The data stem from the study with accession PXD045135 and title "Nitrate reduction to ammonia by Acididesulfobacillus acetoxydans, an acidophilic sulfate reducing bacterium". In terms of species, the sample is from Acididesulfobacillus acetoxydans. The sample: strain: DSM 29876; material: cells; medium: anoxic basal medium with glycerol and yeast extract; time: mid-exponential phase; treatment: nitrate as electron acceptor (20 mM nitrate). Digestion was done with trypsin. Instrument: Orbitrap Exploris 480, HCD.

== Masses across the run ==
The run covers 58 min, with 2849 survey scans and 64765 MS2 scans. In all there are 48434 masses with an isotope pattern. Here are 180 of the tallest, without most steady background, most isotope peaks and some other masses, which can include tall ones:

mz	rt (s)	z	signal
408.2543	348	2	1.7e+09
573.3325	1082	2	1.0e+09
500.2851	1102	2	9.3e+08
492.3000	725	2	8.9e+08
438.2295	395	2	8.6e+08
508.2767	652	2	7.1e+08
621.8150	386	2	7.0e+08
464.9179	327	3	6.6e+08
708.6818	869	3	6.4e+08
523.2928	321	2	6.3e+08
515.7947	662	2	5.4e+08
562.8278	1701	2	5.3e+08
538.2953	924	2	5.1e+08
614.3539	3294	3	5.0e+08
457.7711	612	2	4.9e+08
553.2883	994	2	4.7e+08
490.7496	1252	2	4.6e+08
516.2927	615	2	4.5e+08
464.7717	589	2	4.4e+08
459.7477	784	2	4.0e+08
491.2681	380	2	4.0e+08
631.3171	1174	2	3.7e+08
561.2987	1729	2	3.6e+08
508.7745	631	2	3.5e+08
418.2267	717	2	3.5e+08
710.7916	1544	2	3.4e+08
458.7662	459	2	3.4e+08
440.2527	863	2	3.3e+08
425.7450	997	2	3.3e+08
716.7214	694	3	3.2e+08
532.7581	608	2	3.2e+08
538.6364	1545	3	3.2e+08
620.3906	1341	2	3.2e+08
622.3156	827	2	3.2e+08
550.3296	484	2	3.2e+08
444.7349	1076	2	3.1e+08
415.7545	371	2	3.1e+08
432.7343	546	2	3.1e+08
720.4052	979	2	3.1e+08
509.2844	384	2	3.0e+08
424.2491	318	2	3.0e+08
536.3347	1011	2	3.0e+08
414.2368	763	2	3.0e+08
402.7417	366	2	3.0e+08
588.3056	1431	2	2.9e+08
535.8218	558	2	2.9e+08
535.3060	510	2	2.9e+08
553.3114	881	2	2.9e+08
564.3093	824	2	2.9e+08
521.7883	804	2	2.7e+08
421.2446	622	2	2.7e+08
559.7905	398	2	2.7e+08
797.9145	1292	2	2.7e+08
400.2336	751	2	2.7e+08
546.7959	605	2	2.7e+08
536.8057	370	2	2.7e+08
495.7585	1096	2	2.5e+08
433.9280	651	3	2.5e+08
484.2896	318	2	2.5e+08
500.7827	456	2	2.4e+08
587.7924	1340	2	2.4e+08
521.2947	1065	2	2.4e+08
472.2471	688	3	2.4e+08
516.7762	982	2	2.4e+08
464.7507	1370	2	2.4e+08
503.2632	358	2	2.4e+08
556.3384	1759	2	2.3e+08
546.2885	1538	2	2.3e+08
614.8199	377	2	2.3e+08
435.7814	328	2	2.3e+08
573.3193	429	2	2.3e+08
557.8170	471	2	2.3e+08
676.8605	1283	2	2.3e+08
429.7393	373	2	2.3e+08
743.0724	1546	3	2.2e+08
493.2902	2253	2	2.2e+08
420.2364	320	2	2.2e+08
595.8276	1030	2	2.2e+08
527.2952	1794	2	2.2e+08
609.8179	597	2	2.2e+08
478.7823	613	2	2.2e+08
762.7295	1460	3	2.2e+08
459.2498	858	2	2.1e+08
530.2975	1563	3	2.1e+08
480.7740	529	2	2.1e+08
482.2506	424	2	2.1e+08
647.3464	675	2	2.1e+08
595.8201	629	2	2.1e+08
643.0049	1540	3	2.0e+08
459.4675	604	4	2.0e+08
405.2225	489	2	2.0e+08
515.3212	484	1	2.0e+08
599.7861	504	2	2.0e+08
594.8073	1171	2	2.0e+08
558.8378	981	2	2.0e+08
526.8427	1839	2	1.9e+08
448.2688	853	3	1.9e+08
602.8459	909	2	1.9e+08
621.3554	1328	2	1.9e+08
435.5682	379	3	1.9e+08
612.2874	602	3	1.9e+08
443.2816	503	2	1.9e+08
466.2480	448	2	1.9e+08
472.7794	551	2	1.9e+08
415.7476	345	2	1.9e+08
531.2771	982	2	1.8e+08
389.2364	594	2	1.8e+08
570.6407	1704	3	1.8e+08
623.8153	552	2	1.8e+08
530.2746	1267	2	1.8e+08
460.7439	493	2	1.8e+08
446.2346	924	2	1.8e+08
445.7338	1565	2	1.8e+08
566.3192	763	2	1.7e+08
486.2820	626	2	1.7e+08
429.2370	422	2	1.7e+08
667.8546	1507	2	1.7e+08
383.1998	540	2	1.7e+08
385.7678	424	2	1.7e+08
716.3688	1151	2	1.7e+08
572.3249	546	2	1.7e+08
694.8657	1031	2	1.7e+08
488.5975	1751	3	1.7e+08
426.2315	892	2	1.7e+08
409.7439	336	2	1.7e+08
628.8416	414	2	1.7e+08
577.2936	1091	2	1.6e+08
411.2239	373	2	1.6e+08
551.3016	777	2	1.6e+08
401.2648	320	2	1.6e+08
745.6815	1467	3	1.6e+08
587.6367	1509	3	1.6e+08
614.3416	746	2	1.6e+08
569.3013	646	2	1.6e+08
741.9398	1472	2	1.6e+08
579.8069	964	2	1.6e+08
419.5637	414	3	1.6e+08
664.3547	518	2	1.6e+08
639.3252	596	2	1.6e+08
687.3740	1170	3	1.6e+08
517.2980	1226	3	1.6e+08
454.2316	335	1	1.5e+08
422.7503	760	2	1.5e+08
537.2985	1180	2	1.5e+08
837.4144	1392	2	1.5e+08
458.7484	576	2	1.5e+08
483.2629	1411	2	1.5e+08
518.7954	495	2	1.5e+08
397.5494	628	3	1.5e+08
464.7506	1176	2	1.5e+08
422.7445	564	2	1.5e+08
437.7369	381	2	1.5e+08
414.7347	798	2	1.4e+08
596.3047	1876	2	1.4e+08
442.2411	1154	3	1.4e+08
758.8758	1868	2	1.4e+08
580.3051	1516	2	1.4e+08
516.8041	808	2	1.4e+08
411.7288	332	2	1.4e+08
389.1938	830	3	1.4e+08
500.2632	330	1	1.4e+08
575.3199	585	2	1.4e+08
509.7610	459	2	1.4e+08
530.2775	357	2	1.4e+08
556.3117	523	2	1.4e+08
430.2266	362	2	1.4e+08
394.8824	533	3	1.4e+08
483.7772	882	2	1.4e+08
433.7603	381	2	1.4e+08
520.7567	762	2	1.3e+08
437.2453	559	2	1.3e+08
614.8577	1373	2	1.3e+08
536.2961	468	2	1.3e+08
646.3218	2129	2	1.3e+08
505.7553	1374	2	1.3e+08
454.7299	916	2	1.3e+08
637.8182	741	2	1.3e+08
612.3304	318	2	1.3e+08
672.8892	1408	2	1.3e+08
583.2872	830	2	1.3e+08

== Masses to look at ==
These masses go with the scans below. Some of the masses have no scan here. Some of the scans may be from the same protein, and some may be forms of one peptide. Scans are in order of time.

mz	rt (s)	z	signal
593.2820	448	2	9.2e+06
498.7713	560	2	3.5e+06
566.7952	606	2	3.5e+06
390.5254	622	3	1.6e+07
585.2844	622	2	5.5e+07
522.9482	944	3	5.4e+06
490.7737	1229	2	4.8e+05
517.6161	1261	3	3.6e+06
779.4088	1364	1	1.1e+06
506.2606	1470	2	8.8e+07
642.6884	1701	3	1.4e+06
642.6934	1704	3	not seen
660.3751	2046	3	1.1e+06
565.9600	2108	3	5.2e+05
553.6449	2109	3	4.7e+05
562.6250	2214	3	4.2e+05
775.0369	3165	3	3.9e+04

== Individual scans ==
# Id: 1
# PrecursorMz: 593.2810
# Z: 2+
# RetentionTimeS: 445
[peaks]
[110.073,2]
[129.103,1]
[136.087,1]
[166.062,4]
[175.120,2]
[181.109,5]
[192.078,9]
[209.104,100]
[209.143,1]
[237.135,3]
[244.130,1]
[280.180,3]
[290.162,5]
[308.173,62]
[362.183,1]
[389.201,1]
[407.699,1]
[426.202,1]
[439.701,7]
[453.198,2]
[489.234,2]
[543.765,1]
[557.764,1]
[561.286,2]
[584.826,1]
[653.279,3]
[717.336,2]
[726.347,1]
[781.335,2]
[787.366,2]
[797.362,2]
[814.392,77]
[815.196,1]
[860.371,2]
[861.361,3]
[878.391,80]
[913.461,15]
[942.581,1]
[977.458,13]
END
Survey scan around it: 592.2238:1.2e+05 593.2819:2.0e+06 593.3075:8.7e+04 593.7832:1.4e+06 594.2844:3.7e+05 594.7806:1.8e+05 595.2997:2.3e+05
Proposed sequence: AHVPQAEM[+15.9949]MR
Match confidence: 55%
Runners-up: AHVPQAEMM[+15.9949]R 45%
The peaks do not settle the modification site.
Source protein: Elongation factor G (DEACI_2069, A0A8S0VWZ4)
Assigned peaks (first sequence): y1 +R 175.120, y3 +M[+15.9949]M 453.198, y5 +AE 653.279, y6 +Q 781.335, y7 +P 878.391, y7++ 439.701, y8 +V 977.458, y8++ 489.234, y9++ +H 557.764, b2 +AH 209.104, b3 +V 308.173, y3-CH4SO 389.201, y6-CH4SO 717.336, y7-CH4SO 814.392, y7-NH3 861.361, y7-CH4SO++ 407.699, y8-CH4SO 913.461, b3-H2O 290.162, a2 181.109, a3 280.180, parent-CH4SO++ 561.286, internal-HV-CO 209.143, internal-HV 237.135, internal-PQAE 426.202, H immonium 110.073

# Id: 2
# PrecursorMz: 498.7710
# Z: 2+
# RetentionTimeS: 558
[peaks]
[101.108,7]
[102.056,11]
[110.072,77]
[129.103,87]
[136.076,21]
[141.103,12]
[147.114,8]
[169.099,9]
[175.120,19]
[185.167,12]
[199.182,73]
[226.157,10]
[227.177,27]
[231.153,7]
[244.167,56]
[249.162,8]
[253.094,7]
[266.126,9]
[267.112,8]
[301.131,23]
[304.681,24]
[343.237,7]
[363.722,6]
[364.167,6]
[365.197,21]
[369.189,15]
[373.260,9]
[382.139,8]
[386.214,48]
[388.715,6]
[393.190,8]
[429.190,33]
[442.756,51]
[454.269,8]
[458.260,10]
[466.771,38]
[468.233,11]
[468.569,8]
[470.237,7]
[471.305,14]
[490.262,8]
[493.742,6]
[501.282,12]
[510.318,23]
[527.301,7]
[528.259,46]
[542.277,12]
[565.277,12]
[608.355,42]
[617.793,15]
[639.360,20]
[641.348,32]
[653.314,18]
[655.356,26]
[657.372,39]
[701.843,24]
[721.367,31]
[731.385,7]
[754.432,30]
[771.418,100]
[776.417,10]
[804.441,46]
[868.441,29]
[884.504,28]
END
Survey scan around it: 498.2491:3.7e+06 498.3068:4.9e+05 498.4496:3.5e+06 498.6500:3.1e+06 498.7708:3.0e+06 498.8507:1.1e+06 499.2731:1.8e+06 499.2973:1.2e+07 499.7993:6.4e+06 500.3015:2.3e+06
Proposed sequence: KFGVGVSM[+15.9949]R
Match confidence: 90%
Runners-up: none close
Source protein: Elongation factor G (DEACI_2069, A0A8S0VWZ4)
Assigned peaks: y1 +R 175.120, y5 565.277, y7 +GV 721.367, y8 +F 868.441, y8-CH4SO 804.441, b7-H2O 657.372, a1 101.108, parent-CH4SO++ 466.771, parent-NH3++ 490.262
Apparently also in the isolation window: ILYHQVPK, 2+, precursor 499.30. Ions: y1 147.114, b2 227.177, y2 244.167, y3 343.237, b4 527.301, y5 608.355, b5 655.356, y6 771.418, y7 884.504

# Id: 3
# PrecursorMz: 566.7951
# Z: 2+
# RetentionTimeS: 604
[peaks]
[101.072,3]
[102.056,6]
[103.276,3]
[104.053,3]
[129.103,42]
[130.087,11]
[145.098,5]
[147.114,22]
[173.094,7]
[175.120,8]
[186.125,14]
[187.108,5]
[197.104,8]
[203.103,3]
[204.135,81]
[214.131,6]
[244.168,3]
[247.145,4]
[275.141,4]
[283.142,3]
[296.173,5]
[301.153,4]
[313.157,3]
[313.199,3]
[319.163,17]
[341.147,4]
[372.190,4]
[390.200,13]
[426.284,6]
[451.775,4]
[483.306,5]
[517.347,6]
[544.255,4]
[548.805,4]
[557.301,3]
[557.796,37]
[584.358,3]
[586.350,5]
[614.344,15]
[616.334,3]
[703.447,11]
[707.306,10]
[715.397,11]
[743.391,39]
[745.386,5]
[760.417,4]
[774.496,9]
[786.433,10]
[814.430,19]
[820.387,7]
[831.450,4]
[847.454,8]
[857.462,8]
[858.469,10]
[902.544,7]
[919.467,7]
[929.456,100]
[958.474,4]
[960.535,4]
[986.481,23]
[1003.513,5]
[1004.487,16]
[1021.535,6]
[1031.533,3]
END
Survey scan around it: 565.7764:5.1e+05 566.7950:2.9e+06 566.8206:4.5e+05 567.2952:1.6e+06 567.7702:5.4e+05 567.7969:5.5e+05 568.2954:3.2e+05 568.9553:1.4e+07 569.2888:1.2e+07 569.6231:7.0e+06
Proposed sequence: GRVLGMEADGK
Match confidence: 99%
Runners-up: none close
Source protein: Elongation factor G (DEACI_2069, A0A8S0VWZ4)
Assigned peaks: y1 +K 147.114, y2 +G 204.135, y3 +D 319.163, y4 +A 390.200, y7 +GME 707.306, y8 +L 820.387, y9 +V 919.467, b2 +GR 214.131, b3 +V 313.199, b4 +L 426.284, b5 +G 483.306, b6 +M 614.344, b7 +E 743.391, b8 +A 814.430, b9 +D 929.456, b10 +G 986.481, y1-H2O 129.103, y1-NH3 130.087, y2-H2O 186.125, y2-NH3 187.108, y3-H2O 301.153, y4-H2O 372.190, b2-NH3 197.104, b3-NH3 296.173, a6 586.350, a7 715.397, a8 786.433, parent-H2O++ 557.796, E immonium 102.056, M immonium 104.053

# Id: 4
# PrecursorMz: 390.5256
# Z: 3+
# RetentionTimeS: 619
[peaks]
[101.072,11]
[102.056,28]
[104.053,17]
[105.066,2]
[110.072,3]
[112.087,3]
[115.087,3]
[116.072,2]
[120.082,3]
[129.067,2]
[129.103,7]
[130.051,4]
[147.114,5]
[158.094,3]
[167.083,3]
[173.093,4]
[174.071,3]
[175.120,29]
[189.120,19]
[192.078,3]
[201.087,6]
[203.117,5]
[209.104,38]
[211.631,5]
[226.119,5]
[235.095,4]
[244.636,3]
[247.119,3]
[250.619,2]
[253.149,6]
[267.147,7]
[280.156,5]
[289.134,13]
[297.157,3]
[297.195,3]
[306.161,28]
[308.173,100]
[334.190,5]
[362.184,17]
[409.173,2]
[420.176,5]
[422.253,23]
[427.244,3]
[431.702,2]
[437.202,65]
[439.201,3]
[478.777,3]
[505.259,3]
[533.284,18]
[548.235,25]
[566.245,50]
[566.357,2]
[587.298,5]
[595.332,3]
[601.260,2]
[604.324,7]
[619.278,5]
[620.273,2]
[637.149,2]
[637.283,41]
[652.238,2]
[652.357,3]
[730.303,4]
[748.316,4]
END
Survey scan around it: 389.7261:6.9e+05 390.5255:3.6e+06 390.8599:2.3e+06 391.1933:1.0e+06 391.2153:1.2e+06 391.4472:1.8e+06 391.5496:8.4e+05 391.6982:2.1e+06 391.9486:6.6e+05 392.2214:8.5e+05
Proposed sequence: AHVPQAEMMR
Match confidence: 99%
Runners-up: none close
Source protein: Elongation factor G (DEACI_2069, A0A8S0VWZ4)
Assigned peaks: y1 +R 175.120, y2 +M 306.161, y3 +M 437.202, y4 +E 566.245, y5 +A 637.283, y7++ +PQ 431.702, b2 +AH 209.104, b3 +V 308.173, b4++ +P 203.117, b5 +Q 533.284, b5++ 267.147, b6 +A 604.324, y1-NH3 158.094, y2-NH3 289.134, y3-NH3 420.176, y4-H2O 548.235, y5-H2O 619.278, y6-NH3 748.316, b6-NH3 587.298, internal-AE-CO 173.093, internal-AE 201.087, internal-PQ 226.119, internal-PQA 297.157, internal-HVP 334.190, Q immonium 101.072, E immonium 102.056, M immonium 104.053, H immonium 110.072, R-NH3 immonium 112.087

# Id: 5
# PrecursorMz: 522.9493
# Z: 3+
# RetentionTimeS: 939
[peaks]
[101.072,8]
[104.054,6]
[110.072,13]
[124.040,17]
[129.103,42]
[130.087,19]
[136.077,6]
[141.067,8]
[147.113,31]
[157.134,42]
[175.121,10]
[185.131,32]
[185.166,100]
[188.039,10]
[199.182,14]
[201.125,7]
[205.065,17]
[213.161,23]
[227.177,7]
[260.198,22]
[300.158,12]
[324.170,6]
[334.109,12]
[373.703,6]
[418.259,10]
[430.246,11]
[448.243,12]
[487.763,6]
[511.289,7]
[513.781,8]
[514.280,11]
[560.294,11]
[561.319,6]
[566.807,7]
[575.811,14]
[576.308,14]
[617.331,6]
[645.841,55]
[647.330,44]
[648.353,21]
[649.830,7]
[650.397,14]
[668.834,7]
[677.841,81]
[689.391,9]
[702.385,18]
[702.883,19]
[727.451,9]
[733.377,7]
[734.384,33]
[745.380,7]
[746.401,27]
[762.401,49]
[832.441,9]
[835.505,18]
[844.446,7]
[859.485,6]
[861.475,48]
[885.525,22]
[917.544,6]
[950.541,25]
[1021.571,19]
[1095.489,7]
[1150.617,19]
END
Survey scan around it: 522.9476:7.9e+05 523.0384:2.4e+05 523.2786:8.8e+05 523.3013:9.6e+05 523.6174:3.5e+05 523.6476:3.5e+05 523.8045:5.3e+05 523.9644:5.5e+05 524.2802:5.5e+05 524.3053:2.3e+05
Proposed sequence: VLGM[+15.9949]EADGKYQVIK
Match confidence: 99%
Runners-up: none close
Source protein: Elongation factor G (DEACI_2069, A0A8S0VWZ4)
Assigned peaks: y1 +K 147.113, y2 +I 260.198, y5 +YQV 650.397, y7 +GK 835.505, y7++ 418.259, y8 +D 950.541, y9 +A 1021.571, y9++ 511.289, y10 +E 1150.617, y10++ 575.811, y12++ +GM[+15.9949] 677.841, y13++ +L 734.384, b2 +VL 213.161, y1-H2O 129.103, y1-NH3 130.087, y10-H2O++ 566.807, y12-CH4SO++ 645.841, y12-H2O++ 668.834, y13-CH4SO++ 702.385, a2 185.166, internal-GM[+15.9949]E 334.109, Q immonium 101.072, M immonium 104.054, Y immonium 136.077, y10++ 13C 576.308, y13-CH4SO++ 13C 702.883
Apparently also in the isolation window: ADIVSHFTR, 2+, precursor 523.28. Ions: y1 175.121, b3 300.158, y4 560.294, y5 647.330, y6 746.401, y7 859.485

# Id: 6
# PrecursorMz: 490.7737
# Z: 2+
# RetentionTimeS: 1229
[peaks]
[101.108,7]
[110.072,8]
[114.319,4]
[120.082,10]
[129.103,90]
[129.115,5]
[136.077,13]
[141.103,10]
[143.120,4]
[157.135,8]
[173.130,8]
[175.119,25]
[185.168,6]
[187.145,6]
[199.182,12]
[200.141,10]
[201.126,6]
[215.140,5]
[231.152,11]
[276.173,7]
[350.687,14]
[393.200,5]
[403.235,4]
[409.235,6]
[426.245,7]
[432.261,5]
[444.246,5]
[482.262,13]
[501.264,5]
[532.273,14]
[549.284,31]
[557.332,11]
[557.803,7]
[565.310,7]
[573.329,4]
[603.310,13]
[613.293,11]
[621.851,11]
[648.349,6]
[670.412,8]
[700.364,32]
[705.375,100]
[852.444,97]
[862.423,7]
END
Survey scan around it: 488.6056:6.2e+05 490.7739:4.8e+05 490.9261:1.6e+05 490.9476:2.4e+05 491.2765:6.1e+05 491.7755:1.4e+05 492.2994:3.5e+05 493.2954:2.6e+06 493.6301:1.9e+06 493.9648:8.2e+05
Relative to scan 2, this peptide measures about 15.99 Da lighter. The peaks in common include that scan's y1. Moved by the same mass: that scan's y5 to 549.284, y7 to 705.375, y8 to 852.444.
Proposed sequence: KFGVGVSMR
Match confidence: 99%
Runners-up: none close
Source protein: Elongation factor G (DEACI_2069, A0A8S0VWZ4)
Assigned peaks: y1 +R 175.119, y5 549.284, y6 +V 648.349, y7 +G 705.375, y8 +F 852.444, b2 +KF 276.173, b4 +GV 432.261, a1 101.108, parent-NH3++ 482.262, F immonium 120.082, R immonium 129.115
Apparently also in the isolation window: KSDLILTPAEVER, 3+, precursor 490.94. Ions: b4 444.246, y4 532.273, b5 557.332, y5 603.310, b6 670.412, y6 700.364

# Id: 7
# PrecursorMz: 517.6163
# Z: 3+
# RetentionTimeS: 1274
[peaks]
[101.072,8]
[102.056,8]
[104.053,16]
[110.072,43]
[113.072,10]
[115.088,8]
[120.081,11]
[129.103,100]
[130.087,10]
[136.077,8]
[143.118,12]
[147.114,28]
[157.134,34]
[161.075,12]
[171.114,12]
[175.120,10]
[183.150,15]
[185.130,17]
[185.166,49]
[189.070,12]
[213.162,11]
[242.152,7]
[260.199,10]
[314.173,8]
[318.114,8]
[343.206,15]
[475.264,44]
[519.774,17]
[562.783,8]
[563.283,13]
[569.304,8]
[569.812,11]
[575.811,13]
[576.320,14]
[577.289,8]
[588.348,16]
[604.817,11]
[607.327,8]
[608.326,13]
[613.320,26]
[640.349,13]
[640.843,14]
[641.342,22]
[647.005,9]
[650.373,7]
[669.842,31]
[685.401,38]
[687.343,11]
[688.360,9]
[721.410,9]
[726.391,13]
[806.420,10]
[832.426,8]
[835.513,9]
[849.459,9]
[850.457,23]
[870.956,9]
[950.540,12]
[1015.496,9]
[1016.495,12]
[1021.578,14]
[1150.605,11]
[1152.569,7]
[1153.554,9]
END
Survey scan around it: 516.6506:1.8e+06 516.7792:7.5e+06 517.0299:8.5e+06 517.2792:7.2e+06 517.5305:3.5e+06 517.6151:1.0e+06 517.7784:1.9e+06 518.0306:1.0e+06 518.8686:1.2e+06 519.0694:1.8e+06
Against scan 5, the neutral mass is about 16.00 Da lighter. Recurring here: that scan's b2, y1, y2, y7, y8, y9, y10 and y10++. Shifted by that mass, divided by the ion's charge: scan 5's y12++ to 669.842, y13++ to 726.391.
Proposed sequence: VLGMEADGKYQVIK
Match confidence: 99%
Runners-up: none close
Source protein: Elongation factor G (DEACI_2069, A0A8S0VWZ4)
Assigned peaks: y1 +K 147.114, y2 +I 260.199, y7 835.513, y8 +D 950.540, y9 +A 1021.578, y10 +E 1150.605, y10++ 575.811, y11++ +M 641.342, y12++ +G 669.842, y13++ +L 726.391, b2 +VL 213.162, y1-H2O 129.103, y1-NH3 130.087, a2 185.166, internal-GME 318.114, Q immonium 101.072, E immonium 102.056, M immonium 104.053, Y immonium 136.077

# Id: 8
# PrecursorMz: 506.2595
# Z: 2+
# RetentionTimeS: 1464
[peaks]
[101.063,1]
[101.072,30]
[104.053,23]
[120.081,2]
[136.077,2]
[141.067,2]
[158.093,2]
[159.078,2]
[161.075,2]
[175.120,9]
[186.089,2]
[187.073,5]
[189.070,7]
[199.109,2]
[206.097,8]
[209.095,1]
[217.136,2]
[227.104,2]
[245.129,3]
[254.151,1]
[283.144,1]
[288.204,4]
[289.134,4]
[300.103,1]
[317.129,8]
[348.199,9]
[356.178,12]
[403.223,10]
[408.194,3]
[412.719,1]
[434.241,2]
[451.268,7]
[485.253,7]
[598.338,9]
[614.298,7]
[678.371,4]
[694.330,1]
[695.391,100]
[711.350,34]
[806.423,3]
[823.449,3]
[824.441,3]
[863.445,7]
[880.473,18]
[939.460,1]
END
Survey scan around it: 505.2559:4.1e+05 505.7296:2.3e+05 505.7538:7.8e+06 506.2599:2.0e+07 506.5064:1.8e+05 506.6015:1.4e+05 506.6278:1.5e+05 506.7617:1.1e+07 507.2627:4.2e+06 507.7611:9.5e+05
Proposed sequence: MGQPFYLR
Match confidence: 99%
Runners-up: none close
Source protein: Elongation factor G (DEACI_2069, A0A8S0VWZ4)
Assigned peaks: y1 +R 175.120, y2 +L 288.204, y3 +Y 451.268, y4 +F 598.338, y5 +P 695.391, y5++ 348.199, y6 +Q 823.449, y7 +G 880.473, b2 +MG 189.070, b3 +Q 317.129, y1-NH3 158.093, y3-NH3 434.241, y5-NH3 678.371, y6-NH3 806.423, y7-NH3 863.445, b3-NH3 300.103, a2 161.075, a3 289.134, internal-GQ 186.089, internal-PF-CO 217.136, internal-PF 245.129, internal-GQP 283.144, internal-PFY 408.194, Q immonium 101.072, M immonium 104.053, F immonium 120.081, Y immonium 136.077
Apparently also in the isolation window: ADLPEFYR, 2+, precursor 505.75. Ions: b2 187.073, y3 485.253, y4 614.298, y5 711.350, y7 939.460

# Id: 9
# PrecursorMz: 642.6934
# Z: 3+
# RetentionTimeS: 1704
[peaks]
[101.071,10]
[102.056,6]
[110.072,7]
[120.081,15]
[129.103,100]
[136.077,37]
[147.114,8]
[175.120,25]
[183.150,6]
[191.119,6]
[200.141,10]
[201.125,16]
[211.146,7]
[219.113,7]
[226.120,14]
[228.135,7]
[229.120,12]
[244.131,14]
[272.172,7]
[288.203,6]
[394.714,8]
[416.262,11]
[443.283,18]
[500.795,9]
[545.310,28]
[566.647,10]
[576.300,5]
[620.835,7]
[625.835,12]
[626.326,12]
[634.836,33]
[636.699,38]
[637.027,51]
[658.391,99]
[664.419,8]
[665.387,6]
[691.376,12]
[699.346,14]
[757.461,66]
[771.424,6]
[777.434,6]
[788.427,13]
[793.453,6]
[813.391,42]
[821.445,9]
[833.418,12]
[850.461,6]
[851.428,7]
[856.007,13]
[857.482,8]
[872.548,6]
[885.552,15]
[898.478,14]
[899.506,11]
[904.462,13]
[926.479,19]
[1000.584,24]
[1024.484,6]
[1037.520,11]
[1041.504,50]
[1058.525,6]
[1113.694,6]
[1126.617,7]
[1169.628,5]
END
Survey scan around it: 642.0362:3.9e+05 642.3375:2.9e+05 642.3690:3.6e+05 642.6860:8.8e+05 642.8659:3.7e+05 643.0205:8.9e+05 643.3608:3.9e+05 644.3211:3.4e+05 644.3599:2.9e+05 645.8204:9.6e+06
Proposed sequence: LDRENANLDKVLEQLR
Match confidence: 99%
Runners-up: none close
Source protein: Elongation factor G (DEACI_2069, A0A8S0VWZ4)
Assigned peaks: y1 +R 175.120, y2 +L 288.203, y3 +Q 416.262, y4 +E 545.310, y5 +L 658.391, y6 +V 757.461, y7 +K 885.552, y7++ 443.283, y8 +D 1000.584, y8++ 500.795, y13++ 771.424, y14+++ +R 566.647, b2 +LD 229.120, b6 699.346, b7 +N 813.391, b8 +L 926.479, b9 +D 1041.504, b11++ +KV 634.836, b12++ +L 691.376, y15-NH3++ 898.478, b9-NH3 1024.484, b10-H2O++ 576.300, b11-H2O++ 625.835, b11-NH3++ 626.326, a2 201.125, internal-NL-CO 200.141, internal-NL 228.135, internal-DK 244.131, Q immonium 101.071, E immonium 102.056

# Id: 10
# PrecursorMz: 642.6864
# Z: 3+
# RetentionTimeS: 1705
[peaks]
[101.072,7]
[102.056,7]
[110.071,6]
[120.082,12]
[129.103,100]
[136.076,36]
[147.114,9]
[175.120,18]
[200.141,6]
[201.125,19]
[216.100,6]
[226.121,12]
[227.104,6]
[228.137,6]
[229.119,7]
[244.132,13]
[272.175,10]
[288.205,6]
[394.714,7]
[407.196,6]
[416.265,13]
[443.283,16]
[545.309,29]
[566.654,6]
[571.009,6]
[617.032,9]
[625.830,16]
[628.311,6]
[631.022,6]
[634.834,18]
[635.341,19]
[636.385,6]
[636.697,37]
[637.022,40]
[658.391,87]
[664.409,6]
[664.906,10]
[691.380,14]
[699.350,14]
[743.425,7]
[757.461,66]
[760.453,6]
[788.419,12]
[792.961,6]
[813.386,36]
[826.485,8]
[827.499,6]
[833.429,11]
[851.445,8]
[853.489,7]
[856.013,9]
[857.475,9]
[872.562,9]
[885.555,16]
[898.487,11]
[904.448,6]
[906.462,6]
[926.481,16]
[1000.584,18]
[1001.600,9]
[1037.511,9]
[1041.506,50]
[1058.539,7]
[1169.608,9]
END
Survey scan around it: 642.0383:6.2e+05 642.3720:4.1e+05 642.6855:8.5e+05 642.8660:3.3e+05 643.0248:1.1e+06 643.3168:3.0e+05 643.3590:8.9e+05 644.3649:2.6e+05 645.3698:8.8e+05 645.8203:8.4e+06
The same precursor as scan 9 and at about the same time. Recurring here: scan 9's y3, y4, y5, y6, y7, y7++, y8 and y14+++.
Proposed sequence: LDRENANLDKVLEQLR
Match confidence: 99%
Runners-up: none close
Source protein: Elongation factor G (DEACI_2069, A0A8S0VWZ4)
Assigned peaks: y1 +R 175.120, y2 +L 288.205, y3 +Q 416.265, y4 +E 545.309, y5 +L 658.391, y6 +V 757.461, y7 +K 885.555, y7++ 443.283, y8 +D 1000.584, y14+++ 566.654, b2 +LD 229.119, b5 +REN 628.311, b6 +A 699.350, b7 +N 813.386, b7++ 407.196, b8 +L 926.481, b9 +D 1041.506, b10 +K 1169.608, b11++ +V 634.834, b12++ +L 691.380, y15-NH3++ 898.487, b11-H2O++ 625.830, a2 201.125, parent-NH3+++ 637.022, internal-NL-CO 200.141, internal-NL 228.137, internal-DK 244.132, Q immonium 101.072, E immonium 102.056, b11++ 13C 635.341

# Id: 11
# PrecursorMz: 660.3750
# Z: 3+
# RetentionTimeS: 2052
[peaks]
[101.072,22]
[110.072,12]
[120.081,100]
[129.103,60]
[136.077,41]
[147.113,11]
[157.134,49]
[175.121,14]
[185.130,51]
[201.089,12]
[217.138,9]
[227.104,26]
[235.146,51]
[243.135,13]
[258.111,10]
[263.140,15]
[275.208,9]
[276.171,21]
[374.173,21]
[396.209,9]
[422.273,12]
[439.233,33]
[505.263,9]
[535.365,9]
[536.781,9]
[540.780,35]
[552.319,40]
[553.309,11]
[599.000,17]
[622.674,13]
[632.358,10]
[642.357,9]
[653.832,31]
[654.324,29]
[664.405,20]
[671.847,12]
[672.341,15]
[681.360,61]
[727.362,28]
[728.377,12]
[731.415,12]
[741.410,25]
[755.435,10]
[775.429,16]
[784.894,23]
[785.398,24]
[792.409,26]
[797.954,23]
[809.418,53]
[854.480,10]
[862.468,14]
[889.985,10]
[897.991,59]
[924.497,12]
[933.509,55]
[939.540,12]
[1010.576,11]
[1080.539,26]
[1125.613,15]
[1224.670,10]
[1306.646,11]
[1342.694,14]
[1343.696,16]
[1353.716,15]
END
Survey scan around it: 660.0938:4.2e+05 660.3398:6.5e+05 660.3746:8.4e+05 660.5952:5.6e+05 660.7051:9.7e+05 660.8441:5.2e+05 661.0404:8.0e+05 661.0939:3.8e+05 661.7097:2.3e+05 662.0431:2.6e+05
Proposed sequence: IAAELKEVDAFQELFKK
Match confidence: 99%
Runners-up: none close
Source protein: Uncharacterized protein (DEACI_0770, A0A8S0XBU8)
Assigned peaks: y1 +K 147.113, y2 +K 275.208, y3 +F 422.273, y4 +L 535.365, y5 +E 664.405, y7 +FQ 939.540, y8 +A 1010.576, y9 +D 1125.613, y10 +V 1224.670, y11 +E 1353.716, y12++ +K 741.410, y13++ +L 797.954, y14++ +E 862.468, y15++ +A 897.991, y15+++ 599.000, y16++ +A 933.509, y16+++ 622.674, b2 +IA 185.130, b7 755.435, y1-H2O 129.103, y6-NH3 775.429, y16-H2O++ 924.497, a2 157.134, Q immonium 101.072, F immonium 120.081
Apparently also in the isolation window: YVPEKFHEQLAPEFLQELYTR, 4+, precursor 660.09. Ions: y1 175.121, b2 263.140, y2 276.171, y3 439.233, y4 552.319, y5 681.360, y6 809.418, b11 1342.694

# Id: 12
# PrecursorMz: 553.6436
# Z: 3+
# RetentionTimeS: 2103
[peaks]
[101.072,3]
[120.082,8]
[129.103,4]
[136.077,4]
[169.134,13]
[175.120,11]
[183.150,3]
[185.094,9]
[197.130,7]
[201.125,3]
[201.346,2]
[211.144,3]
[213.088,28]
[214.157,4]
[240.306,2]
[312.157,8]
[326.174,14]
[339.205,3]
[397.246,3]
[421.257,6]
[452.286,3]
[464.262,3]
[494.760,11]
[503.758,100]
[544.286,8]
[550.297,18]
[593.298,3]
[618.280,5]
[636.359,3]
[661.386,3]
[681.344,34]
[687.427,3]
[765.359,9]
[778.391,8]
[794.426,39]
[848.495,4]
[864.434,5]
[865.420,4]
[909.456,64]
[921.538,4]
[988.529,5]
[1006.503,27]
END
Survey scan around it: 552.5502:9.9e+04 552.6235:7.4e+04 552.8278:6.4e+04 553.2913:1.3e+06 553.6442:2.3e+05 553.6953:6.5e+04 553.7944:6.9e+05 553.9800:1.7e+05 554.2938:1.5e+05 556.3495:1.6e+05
Proposed sequence: FAPLQIPIGQEAAFR isolated at M+1
Match confidence: 65%
Runners-up: none close
Source protein: Elongation factor G (DEACI_2069, A0A8S0VWZ4), if the peptide is right
Assigned peaks: y1 +R 175.120, y4 +AAF 464.262, y5 +E 593.298, y7 +GQ 778.391, y9 +PI 988.529, y9++ 494.760, Q immonium 101.072, F immonium 120.082

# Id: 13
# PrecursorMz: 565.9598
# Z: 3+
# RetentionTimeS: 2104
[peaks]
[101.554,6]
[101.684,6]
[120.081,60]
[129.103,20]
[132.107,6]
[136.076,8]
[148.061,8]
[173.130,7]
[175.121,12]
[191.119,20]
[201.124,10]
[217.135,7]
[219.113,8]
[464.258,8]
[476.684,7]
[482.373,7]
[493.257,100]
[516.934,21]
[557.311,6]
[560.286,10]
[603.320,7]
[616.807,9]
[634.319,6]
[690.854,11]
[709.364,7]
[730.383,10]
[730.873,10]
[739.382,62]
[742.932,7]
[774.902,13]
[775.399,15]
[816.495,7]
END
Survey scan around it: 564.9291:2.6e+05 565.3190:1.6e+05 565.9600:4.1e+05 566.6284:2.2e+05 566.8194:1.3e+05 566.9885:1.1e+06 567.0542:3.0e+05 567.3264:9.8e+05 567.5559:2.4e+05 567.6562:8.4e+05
Proposed sequence: FAPLQIPIGQEAAFR with a calcium ion in place of two protons (+37.947 Da) (unlocalised)
Match confidence: 90%
Runners-up: none close
Source protein: Elongation factor G (DEACI_2069, A0A8S0VWZ4)
Assigned peaks: y1 +R 175.121, y4 +AAF 464.258, y11++ 634.319, y12++ +L 690.854, y13++ +P 739.382, y13+++ 493.257, y14++ +A 774.902, y14+++ 516.934, b2 +FA 219.113, b5 +PLQ 557.311, y13-H2O++ 730.383, y13-NH3++ 730.873, a2 191.119, parent-NH3+++ 560.286, F immonium 120.081, y14++ 13C 775.399

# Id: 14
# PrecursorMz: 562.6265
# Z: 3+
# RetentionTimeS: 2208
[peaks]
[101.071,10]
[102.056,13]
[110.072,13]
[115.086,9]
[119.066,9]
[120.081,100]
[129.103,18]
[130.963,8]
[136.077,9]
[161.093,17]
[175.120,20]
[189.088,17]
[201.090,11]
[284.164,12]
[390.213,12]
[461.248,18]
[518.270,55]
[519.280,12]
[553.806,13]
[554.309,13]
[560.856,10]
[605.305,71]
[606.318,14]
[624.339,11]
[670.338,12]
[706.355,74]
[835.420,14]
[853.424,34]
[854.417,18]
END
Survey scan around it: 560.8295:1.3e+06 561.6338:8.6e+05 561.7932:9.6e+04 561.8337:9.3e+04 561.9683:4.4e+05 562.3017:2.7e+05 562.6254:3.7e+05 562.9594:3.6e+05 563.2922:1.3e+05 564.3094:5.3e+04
Proposed sequence: TSLAEAFLFTSGATNR
Match confidence: 99%
Runners-up: none close
Source protein: Elongation factor G (DEACI_2069, A0A8S0VWZ4)
Assigned peaks: y1 +R 175.120, y3 +TN 390.213, y4 +A 461.248, y5 +G 518.270, y6 +S 605.305, y7 +T 706.355, y8 +F 853.424, b2 +TS 189.088, y8-H2O 835.420, b3-H2O 284.164, a2 161.093, internal-AE 201.090, E immonium 102.056, F immonium 120.081

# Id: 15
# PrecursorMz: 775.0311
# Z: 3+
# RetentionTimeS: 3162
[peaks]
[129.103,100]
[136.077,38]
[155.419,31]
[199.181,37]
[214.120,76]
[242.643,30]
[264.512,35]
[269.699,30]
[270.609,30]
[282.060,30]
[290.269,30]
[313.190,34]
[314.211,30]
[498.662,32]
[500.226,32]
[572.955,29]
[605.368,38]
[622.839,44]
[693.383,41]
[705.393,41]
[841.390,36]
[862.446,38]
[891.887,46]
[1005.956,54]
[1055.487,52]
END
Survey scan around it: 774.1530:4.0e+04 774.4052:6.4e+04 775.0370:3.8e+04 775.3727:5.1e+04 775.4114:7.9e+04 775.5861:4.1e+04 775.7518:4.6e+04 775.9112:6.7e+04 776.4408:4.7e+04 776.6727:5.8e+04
Proposed sequence: VNVLDTPGYSDFMGEVMSALR and a sodium ion in place of a proton (+21.982 Da), position not fixed by the fragments
Match confidence: 35%
Runners-up: none close
Source protein: Elongation factor G (DEACI_2069, A0A8S0VWZ4), if the peptide is right
Assigned peaks: y8 862.446, y16++ 891.887, y18++ +LD 1005.956, y19++ +V 1055.487, b2 +VN 214.120, b3 +V 313.190, Y immonium 136.077

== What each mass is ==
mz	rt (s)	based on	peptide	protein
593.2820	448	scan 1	AHVPQAEM[+15.9949]MR (site uncertain)	Elongation factor G (A0A8S0VWZ4)
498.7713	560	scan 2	KFGVGVSM[+15.9949]R	Elongation factor G (A0A8S0VWZ4)
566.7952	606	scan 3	GRVLGMEADGK	Elongation factor G (A0A8S0VWZ4)
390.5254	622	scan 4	AHVPQAEMMR	Elongation factor G (A0A8S0VWZ4)
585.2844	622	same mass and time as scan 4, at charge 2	AHVPQAEMMR	Elongation factor G (A0A8S0VWZ4)
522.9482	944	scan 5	VLGM[+15.9949]EADGKYQVIK	Elongation factor G (A0A8S0VWZ4)
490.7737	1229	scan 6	KFGVGVSMR	Elongation factor G (A0A8S0VWZ4)
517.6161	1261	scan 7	VLGMEADGKYQVIK	Elongation factor G (A0A8S0VWZ4)
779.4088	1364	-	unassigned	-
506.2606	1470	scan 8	MGQPFYLR	Elongation factor G (A0A8S0VWZ4)
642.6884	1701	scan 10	LDRENANLDKVLEQLR	Elongation factor G (A0A8S0VWZ4)
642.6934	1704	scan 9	LDRENANLDKVLEQLR	Elongation factor G (A0A8S0VWZ4)
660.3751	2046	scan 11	IAAELKEVDAFQELFKK	Uncharacterized protein (A0A8S0XBU8)
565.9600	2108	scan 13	FAPLQIPIGQEAAFR and a calcium ion in place of two protons (+37.947 Da), position not fixed by the fragments	Elongation factor G (A0A8S0VWZ4)
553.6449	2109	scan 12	FAPLQIPIGQEAAFR isolated at M+1 (uncertain)	Elongation factor G (A0A8S0VWZ4), if the peptide is right
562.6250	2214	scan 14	TSLAEAFLFTSGATNR	Elongation factor G (A0A8S0VWZ4)
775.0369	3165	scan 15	VNVLDTPGYSDFMGEVMSALR and a sodium ion in place of a proton (+21.982 Da), position not fixed by the fragments (only a guess)	Elongation factor G (A0A8S0VWZ4), if the peptide is right

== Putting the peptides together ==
- Scans 1, 2, 3, 4, 5, 6, 7, 8, 9, 10, 13 and 14: 8 peptides of Elongation factor G (DEACI_2069, A0A8S0VWZ4). These scans cover residues 23-38, 136-151, 159-173, 330-337, 446-454 and 605-630 of its 673 residues. Scans 12 and 15 may belong here too.